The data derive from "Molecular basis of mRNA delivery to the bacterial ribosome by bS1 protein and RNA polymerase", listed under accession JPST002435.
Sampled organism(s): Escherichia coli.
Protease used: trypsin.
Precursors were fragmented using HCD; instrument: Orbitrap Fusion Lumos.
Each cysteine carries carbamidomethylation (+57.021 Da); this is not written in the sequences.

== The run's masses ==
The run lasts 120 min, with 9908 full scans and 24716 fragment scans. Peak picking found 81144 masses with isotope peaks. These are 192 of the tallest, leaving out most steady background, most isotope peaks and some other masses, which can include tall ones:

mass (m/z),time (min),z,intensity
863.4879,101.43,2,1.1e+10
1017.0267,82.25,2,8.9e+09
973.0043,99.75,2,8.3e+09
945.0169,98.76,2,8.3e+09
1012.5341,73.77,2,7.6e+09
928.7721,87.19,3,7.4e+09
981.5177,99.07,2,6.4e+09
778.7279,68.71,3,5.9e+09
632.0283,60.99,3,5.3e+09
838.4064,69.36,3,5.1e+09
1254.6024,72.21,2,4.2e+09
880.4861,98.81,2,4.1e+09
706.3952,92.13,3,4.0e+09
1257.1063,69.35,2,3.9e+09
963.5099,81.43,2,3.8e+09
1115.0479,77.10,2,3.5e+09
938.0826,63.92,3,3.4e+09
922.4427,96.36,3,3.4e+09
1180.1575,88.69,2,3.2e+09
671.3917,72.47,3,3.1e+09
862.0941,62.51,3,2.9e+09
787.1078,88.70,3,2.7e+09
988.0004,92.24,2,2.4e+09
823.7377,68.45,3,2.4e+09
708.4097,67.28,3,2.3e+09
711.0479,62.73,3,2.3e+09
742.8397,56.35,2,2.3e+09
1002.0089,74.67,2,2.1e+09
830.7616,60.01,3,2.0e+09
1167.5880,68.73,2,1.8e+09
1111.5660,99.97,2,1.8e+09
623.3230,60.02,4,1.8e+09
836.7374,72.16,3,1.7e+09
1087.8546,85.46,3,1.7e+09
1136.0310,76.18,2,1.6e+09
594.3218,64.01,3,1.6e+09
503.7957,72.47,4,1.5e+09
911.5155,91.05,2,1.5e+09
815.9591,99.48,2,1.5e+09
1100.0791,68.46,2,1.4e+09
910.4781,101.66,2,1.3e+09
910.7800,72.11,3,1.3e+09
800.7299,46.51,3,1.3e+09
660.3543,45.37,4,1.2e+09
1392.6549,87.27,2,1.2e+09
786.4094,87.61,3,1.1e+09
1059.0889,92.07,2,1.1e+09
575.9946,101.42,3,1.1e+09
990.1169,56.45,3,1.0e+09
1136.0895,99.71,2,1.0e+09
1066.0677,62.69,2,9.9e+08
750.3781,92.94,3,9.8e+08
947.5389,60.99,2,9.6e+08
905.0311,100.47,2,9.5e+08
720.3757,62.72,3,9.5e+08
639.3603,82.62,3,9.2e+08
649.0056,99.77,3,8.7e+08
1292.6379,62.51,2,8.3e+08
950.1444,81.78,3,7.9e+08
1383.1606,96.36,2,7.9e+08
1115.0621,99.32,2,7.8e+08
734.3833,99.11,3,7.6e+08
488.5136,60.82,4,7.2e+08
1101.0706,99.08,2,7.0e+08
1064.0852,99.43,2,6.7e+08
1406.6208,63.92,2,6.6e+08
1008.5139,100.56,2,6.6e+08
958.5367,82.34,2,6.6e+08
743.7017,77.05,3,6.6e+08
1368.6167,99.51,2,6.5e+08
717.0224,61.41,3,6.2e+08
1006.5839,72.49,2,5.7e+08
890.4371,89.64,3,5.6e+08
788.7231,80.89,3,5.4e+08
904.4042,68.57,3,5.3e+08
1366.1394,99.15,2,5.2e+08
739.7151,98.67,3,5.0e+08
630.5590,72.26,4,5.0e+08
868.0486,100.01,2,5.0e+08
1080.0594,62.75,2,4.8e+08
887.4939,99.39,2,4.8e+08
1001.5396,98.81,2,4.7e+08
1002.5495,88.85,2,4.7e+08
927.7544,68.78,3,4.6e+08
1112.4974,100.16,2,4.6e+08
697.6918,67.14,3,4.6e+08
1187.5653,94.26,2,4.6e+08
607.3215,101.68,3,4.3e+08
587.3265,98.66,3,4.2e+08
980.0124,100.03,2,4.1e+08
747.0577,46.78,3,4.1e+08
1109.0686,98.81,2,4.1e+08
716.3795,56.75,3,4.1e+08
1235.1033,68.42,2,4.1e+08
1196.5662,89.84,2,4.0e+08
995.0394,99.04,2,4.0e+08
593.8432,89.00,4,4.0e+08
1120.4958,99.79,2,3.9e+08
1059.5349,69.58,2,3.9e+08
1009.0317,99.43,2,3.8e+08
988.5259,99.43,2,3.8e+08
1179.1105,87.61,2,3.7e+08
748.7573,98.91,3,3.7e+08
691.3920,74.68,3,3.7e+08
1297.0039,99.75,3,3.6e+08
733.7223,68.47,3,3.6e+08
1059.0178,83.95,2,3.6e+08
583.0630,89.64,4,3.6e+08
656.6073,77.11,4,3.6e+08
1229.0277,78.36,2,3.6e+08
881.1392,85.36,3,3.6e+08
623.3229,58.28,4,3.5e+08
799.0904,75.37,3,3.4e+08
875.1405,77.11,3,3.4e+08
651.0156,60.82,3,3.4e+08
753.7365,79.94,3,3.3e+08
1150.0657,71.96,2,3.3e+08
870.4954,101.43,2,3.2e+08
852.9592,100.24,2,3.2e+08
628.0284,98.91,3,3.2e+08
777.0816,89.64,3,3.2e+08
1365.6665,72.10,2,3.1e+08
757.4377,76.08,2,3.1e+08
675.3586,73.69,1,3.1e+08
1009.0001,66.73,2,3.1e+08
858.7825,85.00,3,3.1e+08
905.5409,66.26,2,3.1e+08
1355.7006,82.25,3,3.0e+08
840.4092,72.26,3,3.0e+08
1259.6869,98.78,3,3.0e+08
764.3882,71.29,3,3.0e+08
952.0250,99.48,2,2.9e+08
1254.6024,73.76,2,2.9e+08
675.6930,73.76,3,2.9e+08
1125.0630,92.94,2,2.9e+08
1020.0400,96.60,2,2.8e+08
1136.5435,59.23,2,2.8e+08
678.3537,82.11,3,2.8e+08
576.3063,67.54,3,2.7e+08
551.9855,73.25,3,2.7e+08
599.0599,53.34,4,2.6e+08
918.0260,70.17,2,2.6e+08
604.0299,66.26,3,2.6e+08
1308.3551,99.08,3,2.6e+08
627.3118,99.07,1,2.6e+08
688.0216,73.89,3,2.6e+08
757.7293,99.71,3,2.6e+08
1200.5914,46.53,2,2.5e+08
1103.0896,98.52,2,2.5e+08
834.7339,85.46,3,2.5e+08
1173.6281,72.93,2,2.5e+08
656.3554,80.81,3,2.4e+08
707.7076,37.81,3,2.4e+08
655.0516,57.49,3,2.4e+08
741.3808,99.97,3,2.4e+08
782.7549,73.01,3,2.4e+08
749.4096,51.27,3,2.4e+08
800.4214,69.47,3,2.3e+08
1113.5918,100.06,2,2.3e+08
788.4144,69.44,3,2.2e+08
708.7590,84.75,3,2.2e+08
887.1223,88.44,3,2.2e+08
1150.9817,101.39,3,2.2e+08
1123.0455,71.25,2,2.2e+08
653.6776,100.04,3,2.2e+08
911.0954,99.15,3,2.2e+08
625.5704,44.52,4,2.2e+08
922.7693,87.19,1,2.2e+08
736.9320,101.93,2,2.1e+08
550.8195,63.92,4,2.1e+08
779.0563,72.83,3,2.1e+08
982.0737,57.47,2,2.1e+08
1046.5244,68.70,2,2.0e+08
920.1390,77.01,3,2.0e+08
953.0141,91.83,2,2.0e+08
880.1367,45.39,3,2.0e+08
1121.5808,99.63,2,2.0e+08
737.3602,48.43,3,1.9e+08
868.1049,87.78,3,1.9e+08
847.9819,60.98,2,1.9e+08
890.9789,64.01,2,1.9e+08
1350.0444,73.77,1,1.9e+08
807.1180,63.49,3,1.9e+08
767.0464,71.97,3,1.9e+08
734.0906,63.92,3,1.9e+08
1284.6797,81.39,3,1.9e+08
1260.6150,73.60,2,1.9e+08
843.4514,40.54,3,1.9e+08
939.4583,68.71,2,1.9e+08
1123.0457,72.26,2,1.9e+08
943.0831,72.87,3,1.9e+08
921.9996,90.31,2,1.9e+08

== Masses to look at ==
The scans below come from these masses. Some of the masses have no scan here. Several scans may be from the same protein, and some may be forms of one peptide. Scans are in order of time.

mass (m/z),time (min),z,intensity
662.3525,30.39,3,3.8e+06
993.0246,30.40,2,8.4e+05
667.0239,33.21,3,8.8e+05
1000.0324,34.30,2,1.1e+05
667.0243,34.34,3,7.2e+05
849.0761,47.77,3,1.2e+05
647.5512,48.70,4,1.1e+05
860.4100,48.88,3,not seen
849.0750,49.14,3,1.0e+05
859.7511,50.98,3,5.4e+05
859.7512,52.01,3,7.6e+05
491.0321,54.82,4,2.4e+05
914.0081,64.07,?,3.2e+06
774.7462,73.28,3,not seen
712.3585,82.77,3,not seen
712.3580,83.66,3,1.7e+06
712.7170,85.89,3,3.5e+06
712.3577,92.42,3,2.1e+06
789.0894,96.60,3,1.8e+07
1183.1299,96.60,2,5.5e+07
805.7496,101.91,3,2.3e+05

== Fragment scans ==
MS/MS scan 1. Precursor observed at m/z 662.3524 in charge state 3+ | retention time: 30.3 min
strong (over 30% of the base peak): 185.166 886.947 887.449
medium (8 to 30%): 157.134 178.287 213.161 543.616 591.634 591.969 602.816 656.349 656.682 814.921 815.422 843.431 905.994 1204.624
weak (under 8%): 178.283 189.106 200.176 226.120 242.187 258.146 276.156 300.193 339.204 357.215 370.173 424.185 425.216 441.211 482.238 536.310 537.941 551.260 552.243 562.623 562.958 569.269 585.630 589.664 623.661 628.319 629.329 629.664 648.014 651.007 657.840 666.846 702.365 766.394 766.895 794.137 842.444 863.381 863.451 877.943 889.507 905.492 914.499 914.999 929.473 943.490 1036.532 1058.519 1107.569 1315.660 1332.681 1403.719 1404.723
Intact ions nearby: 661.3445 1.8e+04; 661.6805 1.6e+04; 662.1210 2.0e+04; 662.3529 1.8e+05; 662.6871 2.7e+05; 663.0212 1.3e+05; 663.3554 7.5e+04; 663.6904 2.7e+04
Ranked matches:
  VLSGPQAQPAGDKAEFIEK	0.99
From: 6-phosphogluconate dehydrogenase, decarboxylating (gnd, P00350)
What each peak is:
ion	m/z
y(2)	276.156
y(4)	536.310
y(9)	1036.532
y(10)	1107.569
y(11)	1204.624
y(11)^2	602.816
y(12)	1332.681
y(12)^2	666.846
y(13)	1403.719
y(13)^2	702.365
y(14)^2	766.394
y(15)^2	814.921
y(16)^2	843.431
y(16)^3	562.623
y(17)^2	886.947
y(17)^3	591.634
y(18)^2	943.490
y(18)^3	629.329
b(2)	213.161
b(3)	300.193
b(4)	357.215
y(2)-H2O	258.146
y(12)-NH3	1315.660
y(12)-H2O^2	657.840
y(17)-H2O^2	877.943
b(4)-H2O	339.204
a(2)	185.166
p-H2O^3	656.349
p-NH3^3	656.682
int(PQ)	226.120
int(SGPQ)	370.173
int(PQAQ)	425.216
y(16)^3+i	562.958
y(17)^3+i	591.969
y(18)^3+i	629.664
y(14)^2+i	766.895
y(15)^2+i	815.422
y(17)^2+i	887.449
y(13)+i	1404.723

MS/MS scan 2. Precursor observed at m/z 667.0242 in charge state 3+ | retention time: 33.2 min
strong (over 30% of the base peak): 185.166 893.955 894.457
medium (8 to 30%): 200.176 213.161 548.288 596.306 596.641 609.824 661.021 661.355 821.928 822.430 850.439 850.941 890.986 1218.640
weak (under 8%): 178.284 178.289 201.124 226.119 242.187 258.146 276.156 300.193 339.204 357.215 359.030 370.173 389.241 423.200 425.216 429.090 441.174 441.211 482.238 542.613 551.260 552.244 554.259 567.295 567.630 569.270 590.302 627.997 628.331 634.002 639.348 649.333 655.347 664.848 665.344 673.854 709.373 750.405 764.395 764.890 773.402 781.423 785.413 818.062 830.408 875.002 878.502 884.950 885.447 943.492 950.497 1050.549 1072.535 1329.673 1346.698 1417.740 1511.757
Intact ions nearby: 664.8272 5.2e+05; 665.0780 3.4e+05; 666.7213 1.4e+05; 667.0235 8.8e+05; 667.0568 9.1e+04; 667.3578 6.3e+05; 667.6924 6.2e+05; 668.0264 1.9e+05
Compared with scan 1, the neutral mass is about 14.02 Da heavier. Shared peaks include that scan's b(2), b(3), b(4) and y(2). Moved by the same mass, divided by the ion's charge: that scan's y(9) to 1050.549, y(11) to 1218.640, y(11)^2 to 609.824, y(12) to 1346.698, y(12)^2 to 673.854.
Ranked matches:
  VLSGPQAQPAGDKAE(+14.02)FIEK	0.85
From: 6-phosphogluconate dehydrogenase, decarboxylating (gnd, P00350)
What each peak is:
ion	m/z
y(2)	276.156
y(3)	389.241
y(6)	750.405
y(7)	878.502
y(9)	1050.549
y(11)	1218.640
y(11)^2	609.824
y(12)	1346.698
y(12)^2	673.854
y(13)	1417.740
y(13)^2	709.373
y(14)^2	773.402
y(15)^2	821.928
y(16)^2	850.439
y(16)^3	567.295
y(17)^2	893.955
y(17)^3	596.306
y(18)^2	950.497
y(18)^3	634.002
b(2)	213.161
b(3)	300.193
b(4)	357.215
b(8)	781.423
y(2)-H2O	258.146
y(12)-NH3	1329.673
y(12)-H2O^2	664.848
y(12)-NH3^2	665.344
y(14)-NH3^2	764.890
y(17)-H2O^2	884.950
y(17)-NH3^2	885.447
b(4)-H2O	339.204
b(8)-NH3	764.395
a(2)	185.166
p-H2O^3	661.021
p-NH3^3	661.355
int(LS)	201.124
int(PQ)	226.119
int(SGPQ)	370.173
int(PQAQ)	425.216
y(16)^3+i	567.630
y(17)^3+i	596.641
y(15)^2+i	822.430
y(16)^2+i	850.941
y(17)^2+i	894.457

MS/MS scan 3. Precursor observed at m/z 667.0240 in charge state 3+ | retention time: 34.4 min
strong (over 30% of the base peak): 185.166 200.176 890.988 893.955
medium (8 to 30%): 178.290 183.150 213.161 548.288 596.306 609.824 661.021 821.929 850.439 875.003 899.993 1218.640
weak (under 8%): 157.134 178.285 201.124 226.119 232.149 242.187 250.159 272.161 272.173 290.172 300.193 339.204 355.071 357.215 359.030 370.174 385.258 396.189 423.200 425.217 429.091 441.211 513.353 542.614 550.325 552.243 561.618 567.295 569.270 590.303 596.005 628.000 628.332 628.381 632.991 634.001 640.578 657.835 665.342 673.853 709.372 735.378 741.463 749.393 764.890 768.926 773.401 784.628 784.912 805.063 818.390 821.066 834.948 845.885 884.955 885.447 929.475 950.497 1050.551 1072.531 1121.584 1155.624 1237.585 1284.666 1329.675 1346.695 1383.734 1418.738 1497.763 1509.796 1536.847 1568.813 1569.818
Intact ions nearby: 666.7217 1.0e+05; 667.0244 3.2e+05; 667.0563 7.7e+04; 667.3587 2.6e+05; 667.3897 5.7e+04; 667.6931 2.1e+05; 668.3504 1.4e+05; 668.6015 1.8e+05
The same precursor as scan 2. A modification may sit on another residue here, which would move the fragments between the two sites. Shared peaks include that scan's y(14)^2, y(15)^2, y(16)^2, y(16)^3, y(17)^2, y(17)^3, y(18)^2 and y(18)^3.
Ranked matches:
  VLSGPQAQPAGDKAEFIE(+14.02)K	0.90
From: 6-phosphogluconate dehydrogenase, decarboxylating (gnd, P00350)
What each peak is:
ion	m/z
y(2)	290.172
y(4)	550.325
y(9)	1050.551
y(10)	1121.584
y(11)	1218.640
y(11)^2	609.824
y(12)	1346.695
y(12)^2	673.853
y(13)^2	709.372
y(14)^2	773.401
y(15)^2	821.929
y(16)^2	850.439
y(16)^3	567.295
y(17)^2	893.955
y(17)^3	596.306
y(18)^2	950.497
y(18)^3	634.001
b(2)	213.161
b(3)	300.193
b(4)	357.215
y(2)-H2O	272.161
y(12)-NH3	1329.675
y(12)-NH3^2	665.342
y(14)-NH3^2	764.890
y(17)-H2O^2	884.955
y(17)-NH3^2	885.447
b(4)-H2O	339.204
a(2)	185.166
p-H2O^3	661.021
int(LS)	201.124
int(PQ)	226.119
int(SGPQ)	370.174
int(PQAQ)	425.217

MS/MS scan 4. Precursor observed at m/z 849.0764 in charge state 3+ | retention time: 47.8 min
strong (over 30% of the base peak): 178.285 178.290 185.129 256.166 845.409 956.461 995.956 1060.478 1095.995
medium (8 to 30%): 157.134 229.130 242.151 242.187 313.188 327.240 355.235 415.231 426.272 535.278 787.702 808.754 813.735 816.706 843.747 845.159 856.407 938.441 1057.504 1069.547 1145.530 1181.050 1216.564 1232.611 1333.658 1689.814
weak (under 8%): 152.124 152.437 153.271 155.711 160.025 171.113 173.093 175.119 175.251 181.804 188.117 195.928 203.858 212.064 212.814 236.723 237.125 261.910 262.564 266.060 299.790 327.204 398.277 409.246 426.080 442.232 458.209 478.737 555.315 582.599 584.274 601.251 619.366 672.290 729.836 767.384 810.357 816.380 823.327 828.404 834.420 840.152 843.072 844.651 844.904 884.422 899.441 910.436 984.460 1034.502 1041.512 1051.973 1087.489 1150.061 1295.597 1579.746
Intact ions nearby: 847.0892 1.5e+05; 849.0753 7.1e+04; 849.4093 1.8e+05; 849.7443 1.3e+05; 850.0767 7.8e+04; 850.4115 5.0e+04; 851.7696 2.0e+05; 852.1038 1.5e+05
Ranked matches:
  IAAVAEDGEPCVTYIGAD(-18.01)GAGHYVK	0.80
From: 6-phosphogluconate dehydrogenase, decarboxylating (gnd, P00350), if the peptide is right
What each peak is:
ion	m/z
y(3)	409.246
y(8)	828.404
y(9)	899.441
y(10)	956.461
y(10)^2	478.737
y(11)	1069.547
y(11)^2	535.278
y(12)	1232.611
y(13)	1333.658
y(16)	1689.814
y(16)^2	845.409
y(18)^2	938.441
y(19)^2	995.956
y(20)^2	1060.478
y(21)^2	1095.995
y(22)^2	1145.530
y(23)^2	1181.050
y(23)^3	787.702
y(24)^2	1216.564
b(2)	185.129
b(3)	256.166
b(4)	355.235
b(5)	426.272
b(6)	555.315
b(9)	856.407
y(20)-NH3^2	1051.973
y(21)-NH3^2	1087.489
b(13)-H2O	1295.597
a(2)	157.134
a(4)	327.240
a(5)	398.277
p-H2O^3	843.072
int(AV)	171.113
int(AAV)	242.151
int(AAVA)	313.188
int(PCVT)	458.209

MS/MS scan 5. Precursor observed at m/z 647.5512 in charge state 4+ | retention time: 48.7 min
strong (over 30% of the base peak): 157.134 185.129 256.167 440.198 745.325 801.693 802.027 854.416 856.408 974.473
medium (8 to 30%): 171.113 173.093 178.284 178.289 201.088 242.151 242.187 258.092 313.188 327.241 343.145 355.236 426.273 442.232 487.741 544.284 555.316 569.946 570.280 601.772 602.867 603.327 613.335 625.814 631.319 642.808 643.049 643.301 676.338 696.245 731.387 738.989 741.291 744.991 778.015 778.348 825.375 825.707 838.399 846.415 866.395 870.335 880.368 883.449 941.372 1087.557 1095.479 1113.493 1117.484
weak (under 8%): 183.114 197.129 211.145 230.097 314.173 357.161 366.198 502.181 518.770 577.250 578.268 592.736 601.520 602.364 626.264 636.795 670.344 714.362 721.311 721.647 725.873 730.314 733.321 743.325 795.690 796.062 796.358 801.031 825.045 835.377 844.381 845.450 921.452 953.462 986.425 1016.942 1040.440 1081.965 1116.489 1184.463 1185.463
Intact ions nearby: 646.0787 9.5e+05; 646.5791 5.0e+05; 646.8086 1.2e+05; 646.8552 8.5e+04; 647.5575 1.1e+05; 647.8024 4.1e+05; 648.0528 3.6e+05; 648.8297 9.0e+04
Ranked matches:
  IAAVAEDGEPCVTYIGADGAGHYVK + an aluminium ion in place of three protons (+23.958 Da) (site open)	0.90
From: 6-phosphogluconate dehydrogenase, decarboxylating (gnd, P00350)
What each peak is:
ion	m/z
y(5)	603.327
y(7)	731.387
y(7)^2	366.198
y(8)	846.415
y(10)	974.473
y(10)^2	487.741
y(11)	1087.557
y(11)^2	544.284
y(12)^2	625.814
y(13)^2	676.338
y(14)^2	725.873
y(16)^2	854.416
y(16)^3	569.946
y(19)^2	1016.942
y(20)^3	721.311
y(21)^3	744.991
y(22)^3	778.015
y(23)^3	801.693
y(23)^4	601.520
y(24)^3	825.375
b(2)	185.129
b(3)	256.167
b(4)	355.236
b(5)	426.273
b(6)	555.316
b(7)	670.344
b(9)	880.368
y(7)-NH3	714.362
a(2)	157.134
a(4)	327.241
p-H2O^4	643.049
p-NH3^4	643.301
int(AAV)	242.151
int(AAVA)	313.188
int(PCV)	357.161
y(16)^3+i	570.280
y(23)^4+i	601.772
y(20)^3+i	721.647
y(21)^3+i	745.325
y(22)^3+i	778.348
y(23)^3+i	802.027
y(24)^3+i	825.707

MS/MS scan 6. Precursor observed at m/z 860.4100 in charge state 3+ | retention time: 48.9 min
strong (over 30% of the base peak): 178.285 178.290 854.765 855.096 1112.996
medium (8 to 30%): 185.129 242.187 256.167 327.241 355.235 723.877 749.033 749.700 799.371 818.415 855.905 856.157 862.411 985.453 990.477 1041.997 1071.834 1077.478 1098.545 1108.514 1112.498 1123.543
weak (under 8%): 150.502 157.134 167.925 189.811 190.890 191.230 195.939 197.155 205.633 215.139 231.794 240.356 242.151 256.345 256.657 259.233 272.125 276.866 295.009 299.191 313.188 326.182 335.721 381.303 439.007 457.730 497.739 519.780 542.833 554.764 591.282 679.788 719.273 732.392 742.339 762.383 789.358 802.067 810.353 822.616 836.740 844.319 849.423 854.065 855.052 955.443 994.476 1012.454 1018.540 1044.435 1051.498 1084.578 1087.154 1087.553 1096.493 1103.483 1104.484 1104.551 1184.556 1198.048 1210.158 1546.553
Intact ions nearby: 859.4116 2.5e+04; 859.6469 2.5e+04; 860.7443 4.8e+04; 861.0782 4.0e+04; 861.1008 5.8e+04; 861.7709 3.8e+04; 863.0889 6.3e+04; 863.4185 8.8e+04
Ranked matches:
  IAAVAEDGEP(+15.99)CVTYIGADGAGHYVK	0.25
  IAAVAEDGEPCVTYIGADGAGH(+15.99)YVK	0.10
From: 6-phosphogluconate dehydrogenase, decarboxylating (gnd, P00350), if the peptide is right
What each peak is for the first candidate:
ion	m/z
y(11)	1087.553
y(16)^2	862.411
y(18)^2	955.443
y(20)^2	1077.478
y(21)^2	1112.996
y(23)^2	1198.048
b(2)	185.129
b(3)	256.167
b(4)	355.235
y(21)-NH3^2	1104.484
a(2)	157.134
a(4)	327.241

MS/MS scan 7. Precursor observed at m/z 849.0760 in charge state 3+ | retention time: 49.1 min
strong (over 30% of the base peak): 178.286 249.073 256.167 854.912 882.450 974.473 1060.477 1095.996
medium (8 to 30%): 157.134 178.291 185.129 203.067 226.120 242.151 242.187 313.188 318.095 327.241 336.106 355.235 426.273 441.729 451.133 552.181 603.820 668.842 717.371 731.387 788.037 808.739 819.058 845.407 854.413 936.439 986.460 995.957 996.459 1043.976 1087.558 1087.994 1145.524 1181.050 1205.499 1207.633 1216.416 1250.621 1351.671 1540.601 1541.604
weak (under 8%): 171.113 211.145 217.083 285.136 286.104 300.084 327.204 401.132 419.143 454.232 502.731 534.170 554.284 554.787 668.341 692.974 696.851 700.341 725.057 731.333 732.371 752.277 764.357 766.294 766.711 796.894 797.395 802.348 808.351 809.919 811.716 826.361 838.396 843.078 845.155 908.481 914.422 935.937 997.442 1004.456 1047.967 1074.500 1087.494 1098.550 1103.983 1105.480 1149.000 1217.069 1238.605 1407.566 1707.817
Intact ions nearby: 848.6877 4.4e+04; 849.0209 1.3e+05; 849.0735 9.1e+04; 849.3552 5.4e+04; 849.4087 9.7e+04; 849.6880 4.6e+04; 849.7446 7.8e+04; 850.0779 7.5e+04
Ranked matches:
  IAAVAED(-18.01)GEPCVTYIGADGAGHYVK	0.20
  IAAVAEDGE(-18.01)PCVTYIGADGAGHYVK	0.15
From: 6-phosphogluconate dehydrogenase, decarboxylating (gnd, P00350), if the peptide is right
What each peak is for the first candidate:
ion	m/z
y(7)	731.387
y(10)	974.473
y(11)	1087.558
y(12)	1250.621
y(13)	1351.671
y(16)	1707.817
y(16)^2	854.413
y(19)^2	995.957
y(20)^2	1060.477
y(21)^2	1095.996
y(22)^2	1145.524
y(23)^2	1181.050
b(2)	185.129
b(3)	256.167
b(4)	355.235
b(5)	426.273
b(9)	838.396
y(16)-H2O^2	845.407
a(2)	157.134
a(4)	327.241
p-H2O^3	843.078
int(AAV)	242.151
int(AAVA)	313.188
y(16)^2+i	854.912
y(19)^2+i	996.459

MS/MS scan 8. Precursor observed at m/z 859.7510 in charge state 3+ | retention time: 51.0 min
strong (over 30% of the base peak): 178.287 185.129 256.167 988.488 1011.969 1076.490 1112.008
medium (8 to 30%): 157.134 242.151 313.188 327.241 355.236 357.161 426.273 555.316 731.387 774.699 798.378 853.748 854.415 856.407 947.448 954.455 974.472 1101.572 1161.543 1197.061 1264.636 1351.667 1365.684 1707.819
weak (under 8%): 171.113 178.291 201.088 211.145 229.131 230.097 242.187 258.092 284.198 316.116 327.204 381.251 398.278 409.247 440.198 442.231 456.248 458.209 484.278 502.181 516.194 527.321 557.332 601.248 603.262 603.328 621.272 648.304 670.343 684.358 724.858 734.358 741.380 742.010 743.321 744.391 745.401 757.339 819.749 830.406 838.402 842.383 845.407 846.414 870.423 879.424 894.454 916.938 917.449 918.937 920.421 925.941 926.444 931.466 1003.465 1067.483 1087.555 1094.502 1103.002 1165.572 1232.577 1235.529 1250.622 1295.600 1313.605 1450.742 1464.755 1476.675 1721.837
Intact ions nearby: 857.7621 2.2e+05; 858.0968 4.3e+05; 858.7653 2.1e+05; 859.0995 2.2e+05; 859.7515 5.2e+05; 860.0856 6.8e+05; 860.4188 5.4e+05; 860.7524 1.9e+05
Ranked matches: no confident match

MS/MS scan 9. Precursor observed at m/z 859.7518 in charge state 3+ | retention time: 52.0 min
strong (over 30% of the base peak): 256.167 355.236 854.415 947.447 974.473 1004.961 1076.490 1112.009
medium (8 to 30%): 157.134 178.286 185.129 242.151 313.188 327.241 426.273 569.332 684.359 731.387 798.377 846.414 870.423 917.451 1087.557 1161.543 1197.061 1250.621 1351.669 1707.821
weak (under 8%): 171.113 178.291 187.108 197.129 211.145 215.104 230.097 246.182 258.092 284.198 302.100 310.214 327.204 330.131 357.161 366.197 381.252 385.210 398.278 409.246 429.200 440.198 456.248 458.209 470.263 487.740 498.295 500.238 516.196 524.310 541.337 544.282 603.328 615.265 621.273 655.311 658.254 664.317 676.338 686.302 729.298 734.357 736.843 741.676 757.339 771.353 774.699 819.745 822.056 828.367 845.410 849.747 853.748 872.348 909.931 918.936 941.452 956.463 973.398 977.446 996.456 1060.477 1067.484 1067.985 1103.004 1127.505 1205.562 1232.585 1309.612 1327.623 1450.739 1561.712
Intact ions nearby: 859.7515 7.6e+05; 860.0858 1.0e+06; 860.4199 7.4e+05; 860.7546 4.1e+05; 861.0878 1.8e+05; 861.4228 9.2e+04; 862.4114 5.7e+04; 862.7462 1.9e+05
Compared with scan 5, the neutral mass is about 9.94 Da lighter. Recurring here: that scan's y(7)^2, y(8), y(10), y(10)^2, y(11), y(11)^2, y(13)^2 and y(16)^2. Moved by the same mass, divided by the ion's charge: scan 5's b(9) to 870.423, y(22)^3 to 774.699, y(23)^3 to 798.377, y(24)^3 to 822.056.
Ranked matches:
  IAAVAE(+14.02)DGEPCVTYIGADGAGHYVK	0.90
From: 6-phosphogluconate dehydrogenase, decarboxylating (gnd, P00350)
What each peak is:
ion	m/z
y(2)	246.182
y(3)	409.246
y(5)	603.328
y(7)	731.387
y(7)^2	366.197
y(8)	846.414
y(9)	917.451
y(10)	974.473
y(10)^2	487.740
y(11)	1087.557
y(11)^2	544.282
y(12)	1250.621
y(13)	1351.669
y(13)^2	676.338
y(14)	1450.739
y(16)	1707.821
y(16)^2	854.415
y(17)^2	918.936
y(18)^2	947.447
y(19)^2	1004.961
y(20)^2	1076.490
y(21)^2	1112.009
y(22)^2	1161.543
y(22)^3	774.699
y(23)^2	1197.061
y(23)^3	798.377
y(24)^2	1232.585
y(24)^3	822.056
b(2)	185.129
b(3)	256.167
b(4)	355.236
b(5)	426.273
b(6)	569.332
b(7)	684.359
b(9)	870.423
b(11)	1127.505
b(13)	1327.623
y(10)-H2O	956.463
y(16)-H2O^2	845.410
y(17)-H2O^2	909.931
y(19)-NH3^2	996.456
y(20)-H2O^2	1067.484
y(20)-NH3^2	1067.985
y(21)-H2O^2	1103.004
b(13)-H2O	1309.612
a(2)	157.134
a(4)	327.241
a(5)	398.278
a(6)	541.337
p-H2O^3	853.748
int(AV)	171.113
int(AE(+14.02)-CO)	187.108
int(AE(+14.02))	215.104
int(PC-CO)	230.097
int(AAV)	242.151
int(PC)	258.092
int(DGE)	302.100
int(AAVA)	313.188
int(AE(+14.02)D)	330.131
int(PCV)	357.161
int(AVAE(+14.02))	385.210
int(VAE(+14.02)D)	429.200
int(PCVT)	458.209
int(PCVTY)	621.273
int(PCVTYI)	734.357

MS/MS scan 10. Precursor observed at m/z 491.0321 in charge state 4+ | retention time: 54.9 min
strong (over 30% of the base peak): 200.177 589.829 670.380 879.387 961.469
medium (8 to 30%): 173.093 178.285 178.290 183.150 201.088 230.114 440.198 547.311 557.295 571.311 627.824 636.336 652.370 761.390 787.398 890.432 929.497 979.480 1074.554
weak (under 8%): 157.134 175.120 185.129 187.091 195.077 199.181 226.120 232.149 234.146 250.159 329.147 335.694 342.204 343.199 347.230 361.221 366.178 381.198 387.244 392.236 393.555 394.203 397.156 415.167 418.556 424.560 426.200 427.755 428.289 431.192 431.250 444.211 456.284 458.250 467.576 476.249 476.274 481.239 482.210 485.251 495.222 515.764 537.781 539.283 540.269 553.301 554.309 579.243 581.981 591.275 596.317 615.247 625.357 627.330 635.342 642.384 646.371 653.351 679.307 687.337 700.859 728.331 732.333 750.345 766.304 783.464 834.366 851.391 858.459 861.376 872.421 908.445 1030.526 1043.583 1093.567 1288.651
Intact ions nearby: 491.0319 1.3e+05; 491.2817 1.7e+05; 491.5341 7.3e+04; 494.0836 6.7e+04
Ranked matches: no reliable match

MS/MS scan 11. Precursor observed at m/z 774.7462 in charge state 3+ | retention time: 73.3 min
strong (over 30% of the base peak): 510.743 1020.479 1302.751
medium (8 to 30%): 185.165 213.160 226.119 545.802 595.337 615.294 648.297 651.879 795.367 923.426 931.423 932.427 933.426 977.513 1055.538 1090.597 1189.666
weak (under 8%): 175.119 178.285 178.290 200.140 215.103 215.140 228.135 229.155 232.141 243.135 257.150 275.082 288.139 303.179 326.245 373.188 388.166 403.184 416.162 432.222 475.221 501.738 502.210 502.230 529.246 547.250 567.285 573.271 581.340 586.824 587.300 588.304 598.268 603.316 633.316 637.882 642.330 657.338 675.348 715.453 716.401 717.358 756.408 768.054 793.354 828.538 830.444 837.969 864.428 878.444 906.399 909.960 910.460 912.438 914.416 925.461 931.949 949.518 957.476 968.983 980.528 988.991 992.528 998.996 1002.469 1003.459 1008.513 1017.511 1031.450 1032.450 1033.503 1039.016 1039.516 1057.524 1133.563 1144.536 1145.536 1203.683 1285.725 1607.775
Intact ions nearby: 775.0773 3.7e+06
Ranked matches:
  VILFNKPYDVLPQFTDEAGR	0.99
From: Ribosomal large subunit pseudouridine synthase E (rluE, Q8X724)
What each peak is:
ion	m/z
y(1)	175.119
y(2)	232.141
y(3)	303.179
y(4)	432.222
y(5)	547.250
y(6)	648.297
y(7)	795.367
y(8)	923.426
y(9)	1020.479
y(9)^2	510.743
y(10)	1133.563
y(10)^2	567.285
y(14)	1607.775
y(16)^2	925.461
y(17)^2	998.996
y(18)^2	1055.538
b(2)	213.160
b(3)	326.245
b(6)	715.453
b(9)	1090.597
b(9)^2	545.802
b(10)	1189.666
b(10)^2	595.337
b(11)	1302.751
b(11)^2	651.879
b(14)^2	837.969
y(8)-NH3	906.399
y(9)-H2O	1002.469
y(9)-NH3	1003.459
y(9)-H2O^2	501.738
y(9)-NH3^2	502.230
b(10)-NH3^2	586.824
b(11)-NH3	1285.725
a(2)	185.165
int(DV)	215.103
int(PQ)	226.119
int(PQF)	373.188
int(PYDV)	475.221
int(PYDVL)	588.304

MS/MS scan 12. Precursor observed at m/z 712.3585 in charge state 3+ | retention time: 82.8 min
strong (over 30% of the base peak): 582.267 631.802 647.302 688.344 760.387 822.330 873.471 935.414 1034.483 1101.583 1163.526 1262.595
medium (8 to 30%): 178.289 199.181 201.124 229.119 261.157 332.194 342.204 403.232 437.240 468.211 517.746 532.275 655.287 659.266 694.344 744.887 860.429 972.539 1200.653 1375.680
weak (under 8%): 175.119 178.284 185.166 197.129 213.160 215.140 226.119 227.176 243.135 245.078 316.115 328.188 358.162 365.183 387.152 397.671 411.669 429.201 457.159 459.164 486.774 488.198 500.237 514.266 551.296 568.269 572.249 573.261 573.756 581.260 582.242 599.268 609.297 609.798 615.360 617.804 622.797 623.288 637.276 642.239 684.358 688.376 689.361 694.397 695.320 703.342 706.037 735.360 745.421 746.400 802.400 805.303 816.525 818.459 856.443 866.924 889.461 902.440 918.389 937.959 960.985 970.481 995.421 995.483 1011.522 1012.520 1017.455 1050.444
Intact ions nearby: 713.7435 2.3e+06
Ranked matches: unassigned

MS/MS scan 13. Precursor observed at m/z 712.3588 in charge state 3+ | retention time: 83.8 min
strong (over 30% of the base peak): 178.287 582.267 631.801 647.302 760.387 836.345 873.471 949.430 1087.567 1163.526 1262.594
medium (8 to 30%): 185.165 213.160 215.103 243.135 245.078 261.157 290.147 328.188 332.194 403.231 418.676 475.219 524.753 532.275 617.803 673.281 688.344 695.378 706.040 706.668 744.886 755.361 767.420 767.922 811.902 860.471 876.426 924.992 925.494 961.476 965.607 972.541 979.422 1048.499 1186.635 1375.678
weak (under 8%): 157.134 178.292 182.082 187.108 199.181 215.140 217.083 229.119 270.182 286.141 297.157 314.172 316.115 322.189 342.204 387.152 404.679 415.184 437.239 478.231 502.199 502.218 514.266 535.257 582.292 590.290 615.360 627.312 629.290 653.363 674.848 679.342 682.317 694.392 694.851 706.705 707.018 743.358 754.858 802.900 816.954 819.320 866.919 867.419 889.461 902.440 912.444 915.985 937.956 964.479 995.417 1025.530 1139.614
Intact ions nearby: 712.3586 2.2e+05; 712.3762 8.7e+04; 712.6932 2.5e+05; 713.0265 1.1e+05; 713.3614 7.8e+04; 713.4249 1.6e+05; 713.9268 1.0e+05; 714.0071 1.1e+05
Ranked matches:
  KDE(+14.02)DGNYLVDVILDEAANK	0.45
  KD(+14.02)EDGNYLVDVILDEAANK	0.20
  KDED(+14.02)GNYLVDVILDEAANK	0.20
  K(+14.02)DEDGNYLVDVILDEAANK	0.05
From: 6-phosphogluconate dehydrogenase, decarboxylating (gnd, P00350)
What each peak is for the first candidate:
ion	m/z
y(2)	261.157
y(3)	332.194
y(4)	403.231
y(5)	532.275
y(6)	647.302
y(7)	760.387
y(8)	873.471
y(8)^2	437.239
y(9)	972.541
y(10)	1087.567
y(11)	1186.635
b(4)	502.218
b(6)	673.281
b(7)	836.345
b(7)^2	418.676
b(8)	949.430
b(8)^2	475.219
b(9)	1048.499
b(9)^2	524.753
b(10)	1163.526
b(10)^2	582.267
b(11)	1262.594
b(11)^2	631.801
b(12)	1375.678
b(12)^2	688.344
b(13)^2	744.886
b(15)^2	866.919
b(16)^2	902.440
b(17)^2	937.956
y(5)-H2O	514.266
y(6)-H2O	629.290
y(7)-NH3	743.358
b(7)-NH3	819.320
b(12)-H2O^2	679.342
int(LV-CO)	185.165
int(VD-CO)	187.108
int(LV)	213.160
int(VD)	215.103
int(DE-CO)	217.083
int(LD)	229.119
int(DE)	245.078
int(VDV)	314.172
int(E(+14.02)DG)	316.115
int(LVD)	328.188
int(ILD)	342.204
int(DEAA)	387.152
b(15)^2+i	867.419

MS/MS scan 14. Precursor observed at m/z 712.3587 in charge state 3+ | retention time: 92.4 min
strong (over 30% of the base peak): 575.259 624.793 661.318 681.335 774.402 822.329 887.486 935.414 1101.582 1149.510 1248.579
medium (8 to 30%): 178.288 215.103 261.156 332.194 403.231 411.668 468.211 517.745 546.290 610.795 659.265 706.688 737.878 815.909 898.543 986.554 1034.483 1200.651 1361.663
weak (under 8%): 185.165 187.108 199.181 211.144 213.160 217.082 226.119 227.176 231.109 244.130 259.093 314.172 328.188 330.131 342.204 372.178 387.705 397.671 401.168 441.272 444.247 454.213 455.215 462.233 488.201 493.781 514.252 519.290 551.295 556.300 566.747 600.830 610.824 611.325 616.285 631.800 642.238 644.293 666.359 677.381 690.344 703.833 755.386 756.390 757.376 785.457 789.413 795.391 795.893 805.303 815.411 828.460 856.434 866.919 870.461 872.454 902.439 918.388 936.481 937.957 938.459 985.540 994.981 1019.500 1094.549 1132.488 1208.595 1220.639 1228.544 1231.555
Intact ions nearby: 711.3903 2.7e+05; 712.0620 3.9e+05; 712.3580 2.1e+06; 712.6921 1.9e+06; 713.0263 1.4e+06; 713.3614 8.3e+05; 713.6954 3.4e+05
Ranked matches:
  KDEDGNYLVDVILDE(+14.02)AANK	0.90
From: 6-phosphogluconate dehydrogenase, decarboxylating (gnd, P00350)
What each peak is:
ion	m/z
y(2)	261.156
y(3)	332.194
y(4)	403.231
y(5)	546.290
y(6)	661.318
y(7)	774.402
y(7)^2	387.705
y(8)	887.486
y(8)^2	444.247
y(9)	986.554
y(9)^2	493.781
y(10)	1101.582
y(10)^2	551.295
y(11)	1200.651
y(11)^2	600.830
b(2)	244.130
b(4)	488.201
b(6)	659.265
b(7)	822.329
b(7)^2	411.668
b(8)	935.414
b(8)^2	468.211
b(9)	1034.483
b(9)^2	517.745
b(10)	1149.510
b(10)^2	575.259
b(11)	1248.579
b(11)^2	624.793
b(12)	1361.663
b(12)^2	681.335
b(13)^2	737.878
b(14)^2	795.391
b(15)^2	866.919
b(16)^2	902.439
b(17)^2	937.957
b(18)^2	994.981
y(6)-NH3	644.293
y(7)-H2O	756.390
y(7)-NH3	757.376
y(8)-NH3	870.461
b(2)-H2O	226.119
b(6)-NH3	642.238
b(7)-NH3	805.303
b(8)-NH3	918.388
b(10)-NH3	1132.488
b(10)-NH3^2	566.747
b(11)-NH3	1231.555
b(11)-NH3^2	616.285
p-NH3^3	706.688
int(LV-CO)	185.165
int(VD-CO)	187.108
int(IL-CO)	199.181
int(LV)	213.160
int(VD)	215.103
int(IL)	227.176
int(DE(+14.02))	259.093
int(VDV)	314.172
int(LVD)	328.188
int(DE(+14.02)A)	330.131
int(ILD)	342.204
int(LDE(+14.02))	372.178
int(DE(+14.02)AA)	401.168
int(DVIL)	441.272
b(14)^2+i	795.893
b(17)^2+i	938.459

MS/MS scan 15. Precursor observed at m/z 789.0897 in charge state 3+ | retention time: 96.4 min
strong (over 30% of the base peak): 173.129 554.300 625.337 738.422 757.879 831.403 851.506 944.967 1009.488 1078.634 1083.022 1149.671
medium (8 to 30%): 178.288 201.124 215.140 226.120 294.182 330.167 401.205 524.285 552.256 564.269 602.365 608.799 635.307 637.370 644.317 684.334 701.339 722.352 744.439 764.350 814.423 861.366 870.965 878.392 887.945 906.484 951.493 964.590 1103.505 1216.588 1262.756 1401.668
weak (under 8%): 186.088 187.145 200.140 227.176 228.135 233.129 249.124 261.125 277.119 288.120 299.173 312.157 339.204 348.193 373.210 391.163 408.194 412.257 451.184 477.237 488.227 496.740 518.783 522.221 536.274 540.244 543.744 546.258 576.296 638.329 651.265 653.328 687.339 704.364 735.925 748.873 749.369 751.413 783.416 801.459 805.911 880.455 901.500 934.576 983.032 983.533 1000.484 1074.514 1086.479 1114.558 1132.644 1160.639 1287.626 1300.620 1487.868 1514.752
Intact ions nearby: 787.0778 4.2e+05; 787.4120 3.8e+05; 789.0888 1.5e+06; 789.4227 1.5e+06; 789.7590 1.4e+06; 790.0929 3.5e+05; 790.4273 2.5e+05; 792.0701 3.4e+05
Ranked matches:
  ITDAYAENPQIANLLLAPYFK	0.99
From: 6-phosphogluconate dehydrogenase, decarboxylating (gnd, P00350)
What each peak is:
ion	m/z
y(2)	294.182
y(4)	554.300
y(5)	625.337
y(6)	738.422
y(7)	851.506
y(8)	964.590
y(9)	1078.634
y(10)	1149.671
y(11)	1262.756
y(13)	1487.868
y(13)^2	744.439
y(14)^2	801.459
y(16)^2	901.500
y(17)^2	983.032
b(2)	215.140
b(3)	330.167
b(4)	401.205
b(5)	564.269
b(6)	635.307
b(7)	764.350
b(8)	878.392
b(10)	1103.505
b(11)	1216.588
b(12)	1287.626
b(13)	1401.668
b(14)	1514.752
y(10)-NH3	1132.644
y(13)-NH3^2	735.925
b(3)-H2O	312.157
b(5)-H2O	546.258
b(8)-NH3	861.366
b(10)-NH3	1086.479
a(2)	187.145
a(4)	373.210
a(5)	536.274
p-NH3^3	783.416
int(AN)	186.088
int(NL-CO)	200.140
int(PQ)	226.120
int(LL)	227.176
int(NL)	228.135
int(PY-CO)	233.129
int(PY)	261.125
int(TDA)	288.120
int(IAN)	299.173
int(PQI)	339.204
int(PYF)	408.194
int(IANL)	412.257
int(TDAY)	451.184
int(PQIAN)	524.285
int(PQIANL)	637.370
y(17)^2+i	983.533

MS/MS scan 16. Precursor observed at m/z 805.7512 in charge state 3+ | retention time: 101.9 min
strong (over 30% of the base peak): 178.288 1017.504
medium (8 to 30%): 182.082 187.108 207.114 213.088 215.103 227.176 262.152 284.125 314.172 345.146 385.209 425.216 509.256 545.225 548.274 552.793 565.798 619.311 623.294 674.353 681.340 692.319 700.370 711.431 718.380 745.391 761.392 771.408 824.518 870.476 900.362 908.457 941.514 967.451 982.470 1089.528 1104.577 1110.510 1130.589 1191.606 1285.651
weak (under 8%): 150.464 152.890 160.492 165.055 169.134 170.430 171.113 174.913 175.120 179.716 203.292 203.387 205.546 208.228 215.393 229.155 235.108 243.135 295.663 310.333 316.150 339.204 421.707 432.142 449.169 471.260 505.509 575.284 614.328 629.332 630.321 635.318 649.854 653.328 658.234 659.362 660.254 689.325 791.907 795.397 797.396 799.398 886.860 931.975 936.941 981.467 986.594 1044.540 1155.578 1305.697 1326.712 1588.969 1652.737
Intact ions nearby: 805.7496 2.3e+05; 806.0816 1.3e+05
Ranked matches:
  DVVAYAVQNGIPVPTFSAAVAYY	0.99
From: 6-phosphogluconate dehydrogenase, decarboxylating (gnd, P00350)
What each peak is:
ion	m/z
y(1)	182.082
y(2)	345.146
y(10)	1089.528
y(12)	1285.651
b(2)	215.103
b(3)	314.172
b(4)	385.209
b(5)	548.274
b(6)	619.311
b(7)	718.380
b(10)	1017.504
b(11)	1130.589
b(13)	1326.712
b(7)-H2O	700.370
a(2)	187.108
int(PTFSAA)	575.284
int(PVPTFS)	629.332

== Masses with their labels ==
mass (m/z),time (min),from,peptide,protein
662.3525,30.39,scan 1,VLSGPQAQPAGDKAEFIEK,gnd
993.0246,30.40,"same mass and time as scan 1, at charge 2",VLSGPQAQPAGDKAEFIEK,gnd
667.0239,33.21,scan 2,VLSGPQAQPAGDKAE(+14.02)FIEK,gnd
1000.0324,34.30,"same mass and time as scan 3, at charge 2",VLSGPQAQPAGDKAEFIE(+14.02)K,gnd
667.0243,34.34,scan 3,VLSGPQAQPAGDKAEFIE(+14.02)K,gnd
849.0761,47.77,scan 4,IAAVAEDGEPCVTYIGAD(-18.01)GAGHYVK (uncertain),"gnd, if the peptide is right"
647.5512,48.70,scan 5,IAAVAEDGEPCVTYIGADGAGHYVK with an aluminium ion in place of three protons (+23.958 Da) (unlocalised),gnd
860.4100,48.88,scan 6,IAAVAEDGEP(+15.99)CVTYIGADGAGHYVK (only a guess),"gnd, if the peptide is right"
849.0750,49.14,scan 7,IAAVAED(-18.01)GEPCVTYIGADGAGHYVK (only a guess),"gnd, if the peptide is right"
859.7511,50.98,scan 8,unlabelled,-
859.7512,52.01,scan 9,IAAVAE(+14.02)DGEPCVTYIGADGAGHYVK,gnd
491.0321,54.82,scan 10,unlabelled,-
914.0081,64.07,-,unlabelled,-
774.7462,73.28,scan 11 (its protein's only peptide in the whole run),VILFNKPYDVLPQFTDEAGR,rluE (rests on one peptide)
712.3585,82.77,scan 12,unlabelled,-
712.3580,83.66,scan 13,KDE(+14.02)DGNYLVDVILDEAANK (site uncertain),gnd
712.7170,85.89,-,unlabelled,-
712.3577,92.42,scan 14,KDEDGNYLVDVILDE(+14.02)AANK,gnd
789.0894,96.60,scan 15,ITDAYAENPQIANLLLAPYFK,gnd
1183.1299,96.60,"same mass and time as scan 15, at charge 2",ITDAYAENPQIANLLLAPYFK,gnd
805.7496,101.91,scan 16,DVVAYAVQNGIPVPTFSAAVAYY,gnd

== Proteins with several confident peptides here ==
- Scans 1, 2, 3, 5, 9, 13, 14, 15 and 16: 5 peptides of 6-phosphogluconate dehydrogenase, decarboxylating (gnd, P00350). These scans cover residues 159-183, 242-260, 302-320, 374-394 and 406-428 of its 468 residues. Scans 4, 6 and 7 may belong here too.